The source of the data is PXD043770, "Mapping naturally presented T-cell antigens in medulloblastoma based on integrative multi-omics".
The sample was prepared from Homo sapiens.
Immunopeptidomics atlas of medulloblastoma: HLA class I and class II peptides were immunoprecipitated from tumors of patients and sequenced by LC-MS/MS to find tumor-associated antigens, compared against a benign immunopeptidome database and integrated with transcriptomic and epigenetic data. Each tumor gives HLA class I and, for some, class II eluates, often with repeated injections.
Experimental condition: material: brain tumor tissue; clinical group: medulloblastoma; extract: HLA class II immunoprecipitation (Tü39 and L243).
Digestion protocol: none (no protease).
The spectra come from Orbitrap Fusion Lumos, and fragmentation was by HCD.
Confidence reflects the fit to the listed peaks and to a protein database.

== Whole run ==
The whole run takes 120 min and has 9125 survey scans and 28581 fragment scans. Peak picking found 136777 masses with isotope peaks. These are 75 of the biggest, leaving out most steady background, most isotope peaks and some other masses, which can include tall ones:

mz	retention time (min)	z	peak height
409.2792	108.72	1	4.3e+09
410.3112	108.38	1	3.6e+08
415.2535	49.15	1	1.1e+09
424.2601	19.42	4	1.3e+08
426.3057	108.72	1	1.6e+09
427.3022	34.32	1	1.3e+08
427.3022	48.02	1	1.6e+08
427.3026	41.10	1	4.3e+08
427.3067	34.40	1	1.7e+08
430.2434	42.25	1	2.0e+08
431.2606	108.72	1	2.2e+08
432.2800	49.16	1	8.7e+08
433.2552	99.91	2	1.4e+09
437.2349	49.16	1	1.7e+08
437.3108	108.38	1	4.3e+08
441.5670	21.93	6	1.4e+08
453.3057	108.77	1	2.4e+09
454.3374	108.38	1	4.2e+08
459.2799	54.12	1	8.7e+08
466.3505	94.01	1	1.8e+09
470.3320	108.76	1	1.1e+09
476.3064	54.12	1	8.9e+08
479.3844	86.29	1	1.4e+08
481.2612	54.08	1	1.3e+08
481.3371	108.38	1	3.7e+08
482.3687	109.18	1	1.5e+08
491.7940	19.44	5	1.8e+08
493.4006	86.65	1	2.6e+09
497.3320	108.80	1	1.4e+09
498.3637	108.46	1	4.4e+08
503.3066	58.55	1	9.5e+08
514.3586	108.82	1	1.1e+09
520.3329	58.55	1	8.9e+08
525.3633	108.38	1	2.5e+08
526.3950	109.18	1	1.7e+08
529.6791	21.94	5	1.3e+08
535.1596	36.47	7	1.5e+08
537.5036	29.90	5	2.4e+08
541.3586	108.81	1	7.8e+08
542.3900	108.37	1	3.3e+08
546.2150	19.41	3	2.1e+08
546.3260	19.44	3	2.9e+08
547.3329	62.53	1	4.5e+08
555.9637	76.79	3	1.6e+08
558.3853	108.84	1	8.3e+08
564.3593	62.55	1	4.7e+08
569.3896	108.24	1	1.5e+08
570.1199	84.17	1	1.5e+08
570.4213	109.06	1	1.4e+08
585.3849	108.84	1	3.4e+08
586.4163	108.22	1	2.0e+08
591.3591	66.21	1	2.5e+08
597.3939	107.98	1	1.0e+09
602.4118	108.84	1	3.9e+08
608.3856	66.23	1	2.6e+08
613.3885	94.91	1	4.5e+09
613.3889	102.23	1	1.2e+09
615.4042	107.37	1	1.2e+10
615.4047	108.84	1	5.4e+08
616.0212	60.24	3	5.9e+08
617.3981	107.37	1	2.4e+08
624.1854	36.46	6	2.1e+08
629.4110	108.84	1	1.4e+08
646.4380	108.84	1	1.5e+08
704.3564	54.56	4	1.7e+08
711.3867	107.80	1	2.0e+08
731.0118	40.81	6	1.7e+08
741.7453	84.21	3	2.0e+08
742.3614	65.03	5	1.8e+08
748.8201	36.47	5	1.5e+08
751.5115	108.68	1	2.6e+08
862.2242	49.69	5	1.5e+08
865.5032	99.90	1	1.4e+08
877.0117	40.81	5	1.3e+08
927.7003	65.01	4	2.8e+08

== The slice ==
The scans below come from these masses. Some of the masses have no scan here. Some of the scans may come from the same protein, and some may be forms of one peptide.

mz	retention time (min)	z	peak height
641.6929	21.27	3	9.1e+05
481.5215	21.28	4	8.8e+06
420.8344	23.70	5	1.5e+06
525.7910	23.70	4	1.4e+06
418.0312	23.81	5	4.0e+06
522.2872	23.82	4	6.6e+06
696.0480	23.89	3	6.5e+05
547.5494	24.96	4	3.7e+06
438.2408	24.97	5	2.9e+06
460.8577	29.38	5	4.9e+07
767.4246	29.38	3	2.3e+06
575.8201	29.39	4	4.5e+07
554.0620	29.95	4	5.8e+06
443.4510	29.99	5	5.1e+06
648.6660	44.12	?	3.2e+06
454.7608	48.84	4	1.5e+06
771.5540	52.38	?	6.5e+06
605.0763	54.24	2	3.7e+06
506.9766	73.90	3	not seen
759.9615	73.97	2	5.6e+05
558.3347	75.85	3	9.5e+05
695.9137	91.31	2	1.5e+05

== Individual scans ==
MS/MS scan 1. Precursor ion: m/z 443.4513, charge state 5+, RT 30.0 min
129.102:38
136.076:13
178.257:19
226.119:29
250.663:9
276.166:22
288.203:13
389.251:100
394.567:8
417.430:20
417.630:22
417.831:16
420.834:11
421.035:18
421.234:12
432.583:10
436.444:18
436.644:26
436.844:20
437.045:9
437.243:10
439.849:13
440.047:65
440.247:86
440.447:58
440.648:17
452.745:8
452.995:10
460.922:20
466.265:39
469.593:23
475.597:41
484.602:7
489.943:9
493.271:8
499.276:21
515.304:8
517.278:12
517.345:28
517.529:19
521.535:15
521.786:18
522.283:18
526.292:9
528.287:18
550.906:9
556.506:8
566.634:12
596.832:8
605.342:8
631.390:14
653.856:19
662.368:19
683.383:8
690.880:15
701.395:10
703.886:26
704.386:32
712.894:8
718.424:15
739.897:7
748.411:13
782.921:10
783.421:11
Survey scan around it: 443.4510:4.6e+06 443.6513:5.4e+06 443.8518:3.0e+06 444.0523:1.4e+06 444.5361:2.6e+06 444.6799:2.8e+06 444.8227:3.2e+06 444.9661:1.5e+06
First choice: LTYRRRLSYNTASNKTRL, fairly confident
Annotated peaks:
y3 389.251
precursor-NH3^5 M+1 440.247
precursor-NH3^5 440.047
precursor-NH3^5 M+2 440.447
b11+++ 475.597
b11-H2O++ M+1 704.386
y4 517.345
b11-H2O++ 703.886
b12+++ 499.276
b10-NH3++ 653.856
b10++ 662.368
b13+++ 528.287
y17^5 M+1 421.035
precursor-NH3^5 M+3 440.648
y6 718.424
y5 631.390
y2 288.203
precursor-H2O^5 439.849
b12++ 748.411
imm Y 136.076
b4-NH3 517.278
y17^5 M+2 421.234
y17^5 420.834
b13-H2O++ M+1 783.421
y6-NH3 701.395
b13-H2O++ 782.921
y8-NH3++ 437.243
y4-NH3++ 250.663
b8-NH3++ 515.304
b9++ 605.342
b11++ 712.894
b9-NH3++ 596.832
b12-NH3++ 739.897

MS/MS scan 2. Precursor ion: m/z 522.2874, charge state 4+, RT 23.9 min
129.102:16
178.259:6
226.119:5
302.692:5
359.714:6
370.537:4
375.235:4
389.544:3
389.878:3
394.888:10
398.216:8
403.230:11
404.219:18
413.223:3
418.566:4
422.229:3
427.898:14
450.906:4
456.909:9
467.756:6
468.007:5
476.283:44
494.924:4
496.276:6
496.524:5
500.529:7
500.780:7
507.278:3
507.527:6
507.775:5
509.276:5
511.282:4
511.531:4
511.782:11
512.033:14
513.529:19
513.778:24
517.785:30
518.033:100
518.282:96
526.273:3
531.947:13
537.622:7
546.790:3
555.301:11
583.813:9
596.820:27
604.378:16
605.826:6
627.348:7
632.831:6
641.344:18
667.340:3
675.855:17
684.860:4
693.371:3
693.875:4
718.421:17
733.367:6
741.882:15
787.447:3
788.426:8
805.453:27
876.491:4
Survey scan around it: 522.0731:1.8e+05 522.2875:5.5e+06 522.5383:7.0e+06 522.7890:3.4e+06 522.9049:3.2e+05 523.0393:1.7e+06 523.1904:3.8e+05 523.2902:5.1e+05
First choice: YRRRLSYNTASNKTRLS, fairly confident
Annotated peaks:
precursor-NH3++++ 518.033
precursor-NH3++++ M+1 518.282
y4 476.283
precursor-H2O++++ 517.785
b9-H2O++ 596.820
y7 805.453
b9+++ 404.219
b10++ 641.344
b11-H2O++ 675.855
y6 718.421
y5 604.378
b12++ 741.882
b10+++ 427.898
b8++ 555.301
y7++ 403.230
b11+++ 456.909
y7-NH3 788.426
b13+++ 537.622
y6++ 359.714
b10-NH3++ 632.831
b9++ 605.826
b12-NH3++ 733.367
y5++ 302.692
b11++ 684.860
y3 375.235
y8 876.491
b8+++ 370.537
b12+++ 494.924
y7-H2O 787.447
b8-NH3++ 546.790

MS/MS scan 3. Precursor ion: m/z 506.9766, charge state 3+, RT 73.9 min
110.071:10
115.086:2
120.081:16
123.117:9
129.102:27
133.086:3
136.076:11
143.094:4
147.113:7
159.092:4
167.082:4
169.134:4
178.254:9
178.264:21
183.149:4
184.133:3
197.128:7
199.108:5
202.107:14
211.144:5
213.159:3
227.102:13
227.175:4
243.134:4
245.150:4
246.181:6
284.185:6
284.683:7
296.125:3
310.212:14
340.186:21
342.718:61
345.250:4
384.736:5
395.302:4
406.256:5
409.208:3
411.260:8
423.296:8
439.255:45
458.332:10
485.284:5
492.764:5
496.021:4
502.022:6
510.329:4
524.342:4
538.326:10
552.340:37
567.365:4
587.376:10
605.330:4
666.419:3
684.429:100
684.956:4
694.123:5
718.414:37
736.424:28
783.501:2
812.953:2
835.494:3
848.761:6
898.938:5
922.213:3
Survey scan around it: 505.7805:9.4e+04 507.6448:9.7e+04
First choice: IPVIEPSVPELVVK, confident
Annotated peaks:
y6 684.429
y6++ 342.718
int PVIE 439.255
b5 552.340
b7-H2O 718.414
b7 736.424
y1-H2O 129.102
int IEP 340.186
b3 310.212
int EP 227.102
int PELVV 538.326
y5 587.376
y4 458.332
b4 423.296
int PV 197.128
y1 147.113
y2 246.181
b2 211.144
int EP-CO 199.108
int PV-CO 169.134
int IE 243.134
a5 524.342
y3 345.250
a4 395.302
a2 183.149
y6-H2O 666.419
int VI 213.159
b8 835.494
y7 783.501

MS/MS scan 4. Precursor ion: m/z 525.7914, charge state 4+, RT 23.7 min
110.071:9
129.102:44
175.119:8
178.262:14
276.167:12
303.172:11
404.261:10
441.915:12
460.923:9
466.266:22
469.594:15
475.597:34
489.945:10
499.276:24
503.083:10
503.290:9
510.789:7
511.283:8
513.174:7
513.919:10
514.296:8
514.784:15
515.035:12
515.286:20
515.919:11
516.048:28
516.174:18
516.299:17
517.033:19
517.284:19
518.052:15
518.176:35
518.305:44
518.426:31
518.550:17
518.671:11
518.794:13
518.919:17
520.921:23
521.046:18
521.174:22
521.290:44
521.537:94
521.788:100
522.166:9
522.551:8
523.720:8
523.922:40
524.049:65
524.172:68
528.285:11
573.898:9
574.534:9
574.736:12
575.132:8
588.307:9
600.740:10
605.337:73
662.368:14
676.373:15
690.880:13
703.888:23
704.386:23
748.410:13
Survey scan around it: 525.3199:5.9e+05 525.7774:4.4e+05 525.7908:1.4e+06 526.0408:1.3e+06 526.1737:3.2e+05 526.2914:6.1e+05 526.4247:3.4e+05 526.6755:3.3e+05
Against scan 1, the neutral mass is about 113.08 Da lighter. Shared peaks include that scan's b10++, b11+++, b12++, b12+++ and b13+++. Shifted by that mass: scan 1's y2 to 175.119 (y1 here), y3 to 276.167 (y2 here), y4 to 404.261 (y3 here), y5 to 518.305 (y4 here), y6 to 605.337 (y5 here).
First choice: LTYRRRLSYNTASNKTR, fairly confident
Annotated peaks:
precursor-NH3++++ M+1 521.788
precursor-NH3++++ 521.537
y5 605.337
y4 518.305
precursor-H2O++++ 521.290
b11+++ 475.597
b12+++ 499.276
b11-NH3++ 704.386
b11-H2O++ 703.888
b4-H2O 516.299
y6 676.373
b10++ 662.368
b12++ 748.410
y2 276.167
b10+++ 441.915
b13+++ 528.285
y5++ 303.172
y3 404.261
y5-NH3 588.307
y1 175.119

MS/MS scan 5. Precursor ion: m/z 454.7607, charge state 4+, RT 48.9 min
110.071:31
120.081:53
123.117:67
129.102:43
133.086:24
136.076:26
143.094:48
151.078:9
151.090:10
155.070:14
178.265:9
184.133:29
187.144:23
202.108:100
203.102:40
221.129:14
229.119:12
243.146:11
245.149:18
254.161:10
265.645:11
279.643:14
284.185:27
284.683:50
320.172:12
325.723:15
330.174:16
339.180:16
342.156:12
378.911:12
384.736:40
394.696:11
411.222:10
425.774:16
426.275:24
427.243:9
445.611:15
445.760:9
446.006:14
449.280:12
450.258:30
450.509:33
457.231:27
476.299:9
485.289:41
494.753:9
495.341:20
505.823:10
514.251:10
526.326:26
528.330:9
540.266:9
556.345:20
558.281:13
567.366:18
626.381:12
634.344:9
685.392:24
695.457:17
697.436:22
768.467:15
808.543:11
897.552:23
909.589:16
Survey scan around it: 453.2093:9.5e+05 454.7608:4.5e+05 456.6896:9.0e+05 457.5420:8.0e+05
First choice: YRHTFTLSLPRLKPS, confident
Annotated peaks:
imm F 120.081
y2 203.102
precursor-NH3++++ 450.509
imm H 110.071
precursor-H2O++++ 450.258
b3 457.231
imm Y 136.076
y4-H2O 426.275
y8 897.552
y6 697.436
y10++ 556.345
int PRLK 495.341
b4++ 279.643
b4 558.281
y8++ 449.280
b2 320.172
b3++ 229.119
b6-H2O++ 394.696
y9++ 505.823
b4-H2O 540.266
b8-H2O++ 494.753

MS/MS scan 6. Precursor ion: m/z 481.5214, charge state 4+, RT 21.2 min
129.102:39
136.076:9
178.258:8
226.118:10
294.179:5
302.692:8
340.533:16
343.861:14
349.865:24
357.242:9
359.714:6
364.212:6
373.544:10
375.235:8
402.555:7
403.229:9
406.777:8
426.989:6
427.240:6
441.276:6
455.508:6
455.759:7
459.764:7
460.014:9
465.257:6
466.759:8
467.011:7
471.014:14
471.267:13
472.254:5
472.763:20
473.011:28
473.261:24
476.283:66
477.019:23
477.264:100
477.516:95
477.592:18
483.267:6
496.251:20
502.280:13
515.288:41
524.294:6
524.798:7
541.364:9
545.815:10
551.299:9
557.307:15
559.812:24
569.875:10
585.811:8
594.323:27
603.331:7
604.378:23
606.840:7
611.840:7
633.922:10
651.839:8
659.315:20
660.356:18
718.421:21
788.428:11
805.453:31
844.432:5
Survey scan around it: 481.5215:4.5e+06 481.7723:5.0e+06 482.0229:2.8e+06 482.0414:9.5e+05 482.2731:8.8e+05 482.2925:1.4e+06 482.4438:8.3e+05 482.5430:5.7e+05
Against scan 2, this peptide measures about 163.06 Da lighter. The peaks in common include scan 2's y3, y4, y5, y5++, y6, y6++, y7 and y7++. Shifted by that mass, divided by the ion's charge: scan 2's b9++ to 524.294 (b8++ here), b9+++ to 349.865 (b8+++ here), b10++ to 559.812 (b9++ here), b10+++ to 373.544 (b9+++ here), b11++ to 603.331 (b10++ here).
First choice: RRRLSYNTASNKTRLS, fairly confident
Annotated peaks:
precursor-NH3++++ 477.264
precursor-NH3++++ M+1 477.516
y4 476.283
b8-H2O++ 515.288
y7 805.453
b10-H2O++ 594.323
b8+++ 349.865
b9++ 559.812
precursor-H2O++++ 477.019
y5 604.378
y6 718.421
b11++ 660.356
y7-NH3 788.428
b9+++ 373.544
y7++ 403.229
imm Y 136.076
b9-NH3++ 551.299
b11-NH3++ 651.839
y3 375.235
y5++ 302.692
b10+++ 402.555
b10++ 603.331
b8++ M+1 524.798
b7-NH3++ 465.257
y6++ 359.714
b12+++ 483.267
b8++ 524.294
y5-NH3++ 294.179

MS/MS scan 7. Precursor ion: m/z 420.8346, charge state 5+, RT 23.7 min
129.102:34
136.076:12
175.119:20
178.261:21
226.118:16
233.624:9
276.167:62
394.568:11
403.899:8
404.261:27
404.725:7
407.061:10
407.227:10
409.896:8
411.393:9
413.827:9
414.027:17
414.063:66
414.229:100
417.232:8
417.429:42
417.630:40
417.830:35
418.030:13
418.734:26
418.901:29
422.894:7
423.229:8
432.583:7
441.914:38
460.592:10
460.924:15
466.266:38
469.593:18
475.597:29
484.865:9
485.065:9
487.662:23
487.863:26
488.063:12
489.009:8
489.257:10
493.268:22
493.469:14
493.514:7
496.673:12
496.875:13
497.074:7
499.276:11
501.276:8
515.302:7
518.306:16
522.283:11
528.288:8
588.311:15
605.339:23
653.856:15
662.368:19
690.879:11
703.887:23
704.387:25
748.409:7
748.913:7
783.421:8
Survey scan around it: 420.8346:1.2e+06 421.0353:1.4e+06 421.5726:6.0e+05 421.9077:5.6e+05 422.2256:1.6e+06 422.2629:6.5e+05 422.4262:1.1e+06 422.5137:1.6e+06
The same neutral mass as scan 4, at another charge and at about the same time. Shared peaks include scan 4's b12++, b12+++, b13+++, y1, y2, y3, y4 and y5.
First choice: LTYRRRLSYNTASNKTR, confident
Annotated peaks:
y2 276.167
precursor-NH3^5 417.429
precursor-NH3^5 M+1 417.630
b10+++ 441.914
precursor-NH3^5 M+2 417.830
b11+++ 475.597
y3 404.261
b11-H2O++ M+1 704.387
b11-H2O++ 703.887
y5 605.339
y1 175.119
b10++ 662.368
y4 518.306
y5-NH3 588.311
b10-NH3++ 653.856
precursor-NH3^5 M+3 418.030
imm Y 136.076
b12+++ 499.276
precursor-H2O^5 417.232
y4-NH3 501.276
b9+++ 403.899
b13+++ 528.288
b8-NH3++ 515.302
b12++ M+1 748.913
b12++ 748.409

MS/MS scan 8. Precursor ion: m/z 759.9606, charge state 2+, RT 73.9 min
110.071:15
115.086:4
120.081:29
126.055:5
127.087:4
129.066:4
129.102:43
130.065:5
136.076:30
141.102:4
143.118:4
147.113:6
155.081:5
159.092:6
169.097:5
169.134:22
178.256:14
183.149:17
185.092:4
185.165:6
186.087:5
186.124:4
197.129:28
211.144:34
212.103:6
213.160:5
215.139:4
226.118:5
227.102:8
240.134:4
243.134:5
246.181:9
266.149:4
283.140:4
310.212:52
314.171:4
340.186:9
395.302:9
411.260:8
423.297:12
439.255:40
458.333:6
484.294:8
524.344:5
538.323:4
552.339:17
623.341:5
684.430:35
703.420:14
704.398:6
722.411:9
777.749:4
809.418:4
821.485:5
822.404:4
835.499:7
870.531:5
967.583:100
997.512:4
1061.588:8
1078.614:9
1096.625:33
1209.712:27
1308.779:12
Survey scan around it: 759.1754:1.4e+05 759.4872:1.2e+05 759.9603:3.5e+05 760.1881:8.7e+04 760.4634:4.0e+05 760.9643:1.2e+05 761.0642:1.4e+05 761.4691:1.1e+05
Same neutral mass as scan 3, at another charge and at about the same time. Shared peaks include scan 3's b3, b4, b5, b8, y1, y2, y4 and y6.
First choice: IPVIEPSVPELVVK, confident
Annotated peaks:
y9 967.583
b3 310.212
y1-H2O 129.102
int PVIE 439.255
y6 684.430
b2 211.144
y10 1096.625
int PV 197.129
y11 1209.712
int PV-CO 169.134
b5 552.339
a2 183.149
y13++ 703.420
y12 1308.779
b4 423.297
int IEP 340.186
a4 395.302
y2 246.181
y10-H2O 1078.614
y9++ 484.294
int EP 227.102
b10 1061.588
b8 835.499
y4 458.333
int VI-CO 185.165
y1 147.113
int PVIEPS 623.341
a5 524.344
int IE 243.134
int VI 213.160
y8 870.531
int PELVV 538.323
int PS 185.092
int IE-CO 215.139

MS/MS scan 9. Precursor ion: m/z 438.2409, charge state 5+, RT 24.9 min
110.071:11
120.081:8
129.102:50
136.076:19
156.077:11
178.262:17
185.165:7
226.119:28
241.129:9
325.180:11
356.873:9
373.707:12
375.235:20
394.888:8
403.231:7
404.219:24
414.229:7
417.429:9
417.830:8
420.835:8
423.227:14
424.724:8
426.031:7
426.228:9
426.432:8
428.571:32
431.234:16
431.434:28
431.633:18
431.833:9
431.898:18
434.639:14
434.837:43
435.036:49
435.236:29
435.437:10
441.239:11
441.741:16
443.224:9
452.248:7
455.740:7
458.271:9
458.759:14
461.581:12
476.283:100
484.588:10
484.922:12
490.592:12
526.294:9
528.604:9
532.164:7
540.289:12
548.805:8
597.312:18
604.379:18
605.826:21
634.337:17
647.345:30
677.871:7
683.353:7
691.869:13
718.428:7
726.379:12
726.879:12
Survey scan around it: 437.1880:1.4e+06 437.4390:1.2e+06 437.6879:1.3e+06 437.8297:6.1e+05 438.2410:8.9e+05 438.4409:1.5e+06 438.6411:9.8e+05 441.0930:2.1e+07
Relative to scan 2, this peptide measures about 101.05 Da heavier. Recurring here: scan 2's y3, y4, y5, y6 and y7++. Shifted by that mass, divided by the ion's charge: scan 2's b8++ to 605.826 (b9++ here), b8+++ to 404.219 (b9+++ here), b10++ to 691.869 (b11++ here), b10+++ to 461.581 (b11+++ here), b11+++ to 490.592 (b12+++ here).
First choice: TYRRRLSYNTASNKTRLS, fairly confident
Annotated peaks:
y4 476.283
precursor-NH3^5 M+1 435.036
precursor-NH3^5 434.837
b10-H2O++ 647.345
precursor-NH3^5 M+2 435.236
b9+++ 404.219
b9++ 605.826
y3 375.235
imm Y 136.076
b9-NH3++ 597.312
y5 604.379
precursor-H2O^5 434.639
b7-NH3++ 458.759
b11++ 691.869
b12-H2O++ M+1 726.879
b11+++ 461.581
b8-NH3++ 540.289
b12-H2O++ 726.379
b12+++ 490.592
precursor-NH3^5 M+3 435.437
y4-H2O 458.271
b13+++ 528.604
b8++ 548.805
y6 718.428
y7++ 403.231
b11-NH3++ 683.353

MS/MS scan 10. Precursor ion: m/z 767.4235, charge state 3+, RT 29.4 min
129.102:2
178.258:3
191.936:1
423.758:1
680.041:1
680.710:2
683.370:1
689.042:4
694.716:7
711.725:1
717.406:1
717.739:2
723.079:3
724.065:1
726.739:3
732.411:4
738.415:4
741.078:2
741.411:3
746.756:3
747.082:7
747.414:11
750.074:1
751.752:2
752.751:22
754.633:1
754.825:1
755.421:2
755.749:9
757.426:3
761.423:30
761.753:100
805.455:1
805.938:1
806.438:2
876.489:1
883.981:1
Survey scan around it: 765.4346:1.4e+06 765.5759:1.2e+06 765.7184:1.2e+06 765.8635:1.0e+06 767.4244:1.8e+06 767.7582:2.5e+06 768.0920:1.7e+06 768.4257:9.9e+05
First choice: LTYRRRLSYNTASNKTRLS, fairly confident
Annotated peaks:
precursor-NH3+++ 761.753
precursor-H2O+++ 761.423
y14++ M+1 806.438
y15++ 883.981
y14++ 805.938
b6++ 423.758
y7 805.455
y8 876.489

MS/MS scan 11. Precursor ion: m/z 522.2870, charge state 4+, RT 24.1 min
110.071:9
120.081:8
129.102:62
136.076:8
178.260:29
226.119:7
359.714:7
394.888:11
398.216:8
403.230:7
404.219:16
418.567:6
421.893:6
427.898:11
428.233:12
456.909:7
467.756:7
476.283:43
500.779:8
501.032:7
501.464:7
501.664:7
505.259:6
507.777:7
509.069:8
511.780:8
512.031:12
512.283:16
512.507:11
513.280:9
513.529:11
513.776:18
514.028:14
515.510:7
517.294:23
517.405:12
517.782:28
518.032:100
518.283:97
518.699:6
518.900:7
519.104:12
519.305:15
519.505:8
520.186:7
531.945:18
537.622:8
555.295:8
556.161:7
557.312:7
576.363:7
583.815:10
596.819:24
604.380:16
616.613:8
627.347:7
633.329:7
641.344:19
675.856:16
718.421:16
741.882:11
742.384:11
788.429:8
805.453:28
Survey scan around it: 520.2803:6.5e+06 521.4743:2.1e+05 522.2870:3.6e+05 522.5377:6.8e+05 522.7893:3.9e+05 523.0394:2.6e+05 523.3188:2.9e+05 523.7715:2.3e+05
The same precursor as scan 2 and at about the same time. Shared peaks include scan 2's b12++, b13+++, y4, y5, y6, y6++, y7 and y7++.
First choice: YRRRLSYNTASNKTRLS, fairly confident
Annotated peaks:
precursor-NH3++++ 518.032
precursor-NH3++++ M+1 518.283
y4 476.283
precursor-H2O++++ 517.782
y7 805.453
b9-H2O++ 596.819
b10++ 641.344
b11-H2O++ 675.856
y6 718.421
y5 604.380
b9+++ 404.219
b10+++ M+1 428.233
b10+++ 427.898
b12++ M+1 742.384
b12++ 741.882
b13+++ 537.622
y7-NH3 788.429
imm Y 136.076
y7++ 403.230
b11+++ 456.909
y6++ 359.714

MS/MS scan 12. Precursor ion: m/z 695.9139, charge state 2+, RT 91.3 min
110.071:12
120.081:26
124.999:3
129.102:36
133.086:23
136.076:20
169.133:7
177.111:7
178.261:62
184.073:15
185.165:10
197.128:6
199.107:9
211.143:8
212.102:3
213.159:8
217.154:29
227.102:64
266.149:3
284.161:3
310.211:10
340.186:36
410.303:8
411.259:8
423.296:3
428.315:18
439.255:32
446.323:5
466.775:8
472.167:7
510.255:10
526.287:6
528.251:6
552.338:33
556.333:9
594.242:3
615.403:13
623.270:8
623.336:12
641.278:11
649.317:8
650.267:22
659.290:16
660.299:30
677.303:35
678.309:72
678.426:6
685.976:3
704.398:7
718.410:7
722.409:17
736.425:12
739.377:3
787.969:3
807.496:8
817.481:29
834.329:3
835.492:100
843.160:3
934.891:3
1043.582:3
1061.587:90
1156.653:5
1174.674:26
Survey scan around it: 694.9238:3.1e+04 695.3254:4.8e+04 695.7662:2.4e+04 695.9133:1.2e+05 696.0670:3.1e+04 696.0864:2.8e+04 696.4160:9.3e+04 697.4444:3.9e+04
Against scan 8, this peptide measures about 128.09 Da lighter. Recurring here: that scan's b2, b3, b4, b5, b8 and b10. Shifted by that mass: that scan's y6 to 556.333 (y5 here).
First choice: IPVIEPSVPELVV, confident
Annotated peaks:
b8 835.492
b10 1061.587
int IEP 340.186
b5 552.338
int PVIE 439.255
b8-H2O 817.481
y2 217.154
b11 1174.674
b7 736.425
int PVIEPS 623.336
b3 310.211
int PSVPE 510.255
y5 556.333
b2 211.143
a8 807.496
b7-H2O 718.410
b11-H2O 1156.653
int PSV 284.161
b10-H2O 1043.582
b4 423.296
int PSV-H2O 266.149

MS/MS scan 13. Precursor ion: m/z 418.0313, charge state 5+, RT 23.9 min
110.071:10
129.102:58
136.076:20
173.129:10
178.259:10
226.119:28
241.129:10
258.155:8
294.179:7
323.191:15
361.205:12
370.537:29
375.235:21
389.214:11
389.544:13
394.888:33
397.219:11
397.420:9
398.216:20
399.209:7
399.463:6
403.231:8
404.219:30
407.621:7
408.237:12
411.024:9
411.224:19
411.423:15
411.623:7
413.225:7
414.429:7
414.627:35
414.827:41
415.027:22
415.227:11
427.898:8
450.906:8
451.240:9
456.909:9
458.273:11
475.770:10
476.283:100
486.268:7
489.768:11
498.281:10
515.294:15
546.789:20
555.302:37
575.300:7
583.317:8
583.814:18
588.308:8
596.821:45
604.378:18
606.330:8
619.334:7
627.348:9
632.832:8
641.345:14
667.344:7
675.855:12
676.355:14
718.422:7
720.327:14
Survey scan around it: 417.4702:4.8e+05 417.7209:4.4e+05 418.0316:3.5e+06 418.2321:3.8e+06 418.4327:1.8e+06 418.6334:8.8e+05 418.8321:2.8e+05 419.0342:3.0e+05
The same neutral mass as scan 2, in a different charge state and at about the same time. Recurring here: that scan's b10++, b10+++, b11+++, y3, y4, y5, y6 and y7++.
First choice: YRRRLSYNTASNKTRLS, confident
Annotated peaks:
y4 476.283
b9-H2O++ 596.821
precursor-NH3^5 M+1 414.827
b8++ 555.302
precursor-NH3^5 414.627
b9+++ 404.219
b8+++ 370.537
precursor-NH3^5 M+2 415.027
y3 375.235
imm Y 136.076
b8-NH3++ 546.789
y5 604.378
b11-H2O++ M+1 676.355
b10++ 641.345
b11-H2O++ 675.855
b6-NH3++ 408.237
b7-NH3++ 489.768
y4-H2O 458.273
precursor-NH3^5 M+3 415.227
b7++ 498.281
b11+++ 456.909
y7++ 403.231
int TR 258.155
b10+++ 427.898
b10-NH3++ 632.832
precursor-H2O^5 414.429
y5-NH3++ 294.179
y6 718.422

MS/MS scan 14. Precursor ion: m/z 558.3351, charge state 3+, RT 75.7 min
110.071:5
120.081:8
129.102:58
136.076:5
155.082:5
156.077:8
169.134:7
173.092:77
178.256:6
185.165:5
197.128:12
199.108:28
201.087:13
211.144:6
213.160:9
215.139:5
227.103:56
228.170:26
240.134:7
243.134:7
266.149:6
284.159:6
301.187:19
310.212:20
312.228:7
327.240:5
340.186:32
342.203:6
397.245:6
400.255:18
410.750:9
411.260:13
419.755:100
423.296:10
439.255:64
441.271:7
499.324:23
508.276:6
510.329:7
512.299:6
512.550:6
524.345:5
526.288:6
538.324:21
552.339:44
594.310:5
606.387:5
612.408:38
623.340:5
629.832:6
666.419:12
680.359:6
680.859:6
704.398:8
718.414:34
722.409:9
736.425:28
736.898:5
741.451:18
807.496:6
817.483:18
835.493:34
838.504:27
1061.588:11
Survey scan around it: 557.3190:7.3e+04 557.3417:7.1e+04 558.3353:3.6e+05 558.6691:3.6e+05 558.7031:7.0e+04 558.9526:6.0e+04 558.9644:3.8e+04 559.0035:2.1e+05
Compared with scan 3, this peptide measures about 154.08 Da heavier. The peaks in common include scan 3's b2, b3, b4, b5, b7 and b8. Shifted by that mass: scan 3's y1 to 301.187 (y3 here), y2 to 400.255 (y4 here), y3 to 499.324 (y5 here), y4 to 612.408 (y6 here), y5 to 741.451 (y7 here).
First choice: IPVIEPSVPELVVKPG, confident
Annotated peaks:
y8++ 419.755
y2 173.092
int PVIE 439.255
int EP 227.103
b5 552.339
y6 612.408
b8 835.493
b7-H2O 718.414
int IEP 340.186
int EP-CO 199.108
b7 736.425
y8 838.504
int VK 228.170
y5 499.324
int PELVV 538.324
b3 310.212
y3 301.187
y4 400.255
b8-H2O 817.483
y7 741.451
int PELVVK 666.419
int PV 197.128
b10 1061.588
b4 423.296
int VI 213.160
y8-H2O++ 410.750
int LVV 312.228
int IE 243.134
int PV-CO 169.134
int ELVV 441.271
int VIE 342.203
y3-NH3 284.159
a8 807.496
b2 211.144
y2-H2O 155.082
int VVK 327.240
int IE-CO 215.139
int VI-CO 185.165
int PVIEPS 623.340
a5 524.345

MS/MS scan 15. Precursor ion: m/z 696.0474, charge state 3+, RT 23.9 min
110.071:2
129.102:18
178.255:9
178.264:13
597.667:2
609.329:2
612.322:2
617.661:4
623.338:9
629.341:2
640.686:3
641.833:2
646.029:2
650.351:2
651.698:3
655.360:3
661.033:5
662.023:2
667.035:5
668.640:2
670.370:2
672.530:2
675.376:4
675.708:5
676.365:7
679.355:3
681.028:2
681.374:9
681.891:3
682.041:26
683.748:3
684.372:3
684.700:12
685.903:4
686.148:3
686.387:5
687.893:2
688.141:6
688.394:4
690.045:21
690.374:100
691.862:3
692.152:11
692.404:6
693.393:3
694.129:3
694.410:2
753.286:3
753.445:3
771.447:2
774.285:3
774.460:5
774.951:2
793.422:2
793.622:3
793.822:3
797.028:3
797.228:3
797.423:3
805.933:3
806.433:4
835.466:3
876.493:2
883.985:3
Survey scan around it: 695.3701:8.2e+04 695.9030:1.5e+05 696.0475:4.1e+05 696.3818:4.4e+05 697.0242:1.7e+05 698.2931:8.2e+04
First choice: YRRRLSYNTASNKTRLS, tentative
Annotated peaks:
precursor-NH3+++ 690.374
precursor-H2O+++ 690.045
b13++ M+1 806.433
y15++ 883.985
b13-NH3++ 797.423
b13++ 805.933
y8 876.493

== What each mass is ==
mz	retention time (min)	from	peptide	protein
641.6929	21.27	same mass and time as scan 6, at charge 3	RRRLSYNTASNKTRLS	RPL34
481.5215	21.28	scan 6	RRRLSYNTASNKTRLS	RPL34
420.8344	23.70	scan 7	LTYRRRLSYNTASNKTR	RPL34
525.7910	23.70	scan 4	LTYRRRLSYNTASNKTR	RPL34
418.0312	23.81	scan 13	YRRRLSYNTASNKTRLS	RPL34
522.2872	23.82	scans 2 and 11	YRRRLSYNTASNKTRLS	RPL34
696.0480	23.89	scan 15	YRRRLSYNTASNKTRLS (uncertain)	RPL34, if the peptide is right
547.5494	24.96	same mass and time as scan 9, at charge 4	TYRRRLSYNTASNKTRLS	RPL34
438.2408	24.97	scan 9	TYRRRLSYNTASNKTRLS	RPL34
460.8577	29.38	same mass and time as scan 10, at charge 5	LTYRRRLSYNTASNKTRLS	RPL34
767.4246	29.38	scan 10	LTYRRRLSYNTASNKTRLS	RPL34
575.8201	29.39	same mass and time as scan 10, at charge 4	LTYRRRLSYNTASNKTRLS	RPL34
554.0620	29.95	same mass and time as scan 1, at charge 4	LTYRRRLSYNTASNKTRL	RPL34
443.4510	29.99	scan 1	LTYRRRLSYNTASNKTRL	RPL34
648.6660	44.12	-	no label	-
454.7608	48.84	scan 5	YRHTFTLSLPRLKPS	CSF1R
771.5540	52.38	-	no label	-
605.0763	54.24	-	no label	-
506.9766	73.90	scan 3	IPVIEPSVPELVVK	CSF1R
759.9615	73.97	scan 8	IPVIEPSVPELVVK	CSF1R
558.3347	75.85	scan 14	IPVIEPSVPELVVKPG	CSF1R
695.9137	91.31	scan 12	IPVIEPSVPELVV	CSF1R

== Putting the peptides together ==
- Scans 1, 2, 4, 6, 7, 9, 10, 11 and 13: 6 peptides of Large ribosomal subunit protein eL34 (RPL34, P49207). These scans cover residues 5-23 of its 117 residues. Scan 15 may belong here too.
- Scans 3, 5, 8, 12 and 14: 4 peptides of Macrophage colony-stimulating factor 1 receptor (CSF1R, P07333). These scans cover residues 20-35 and 360-374 of its 972 residues.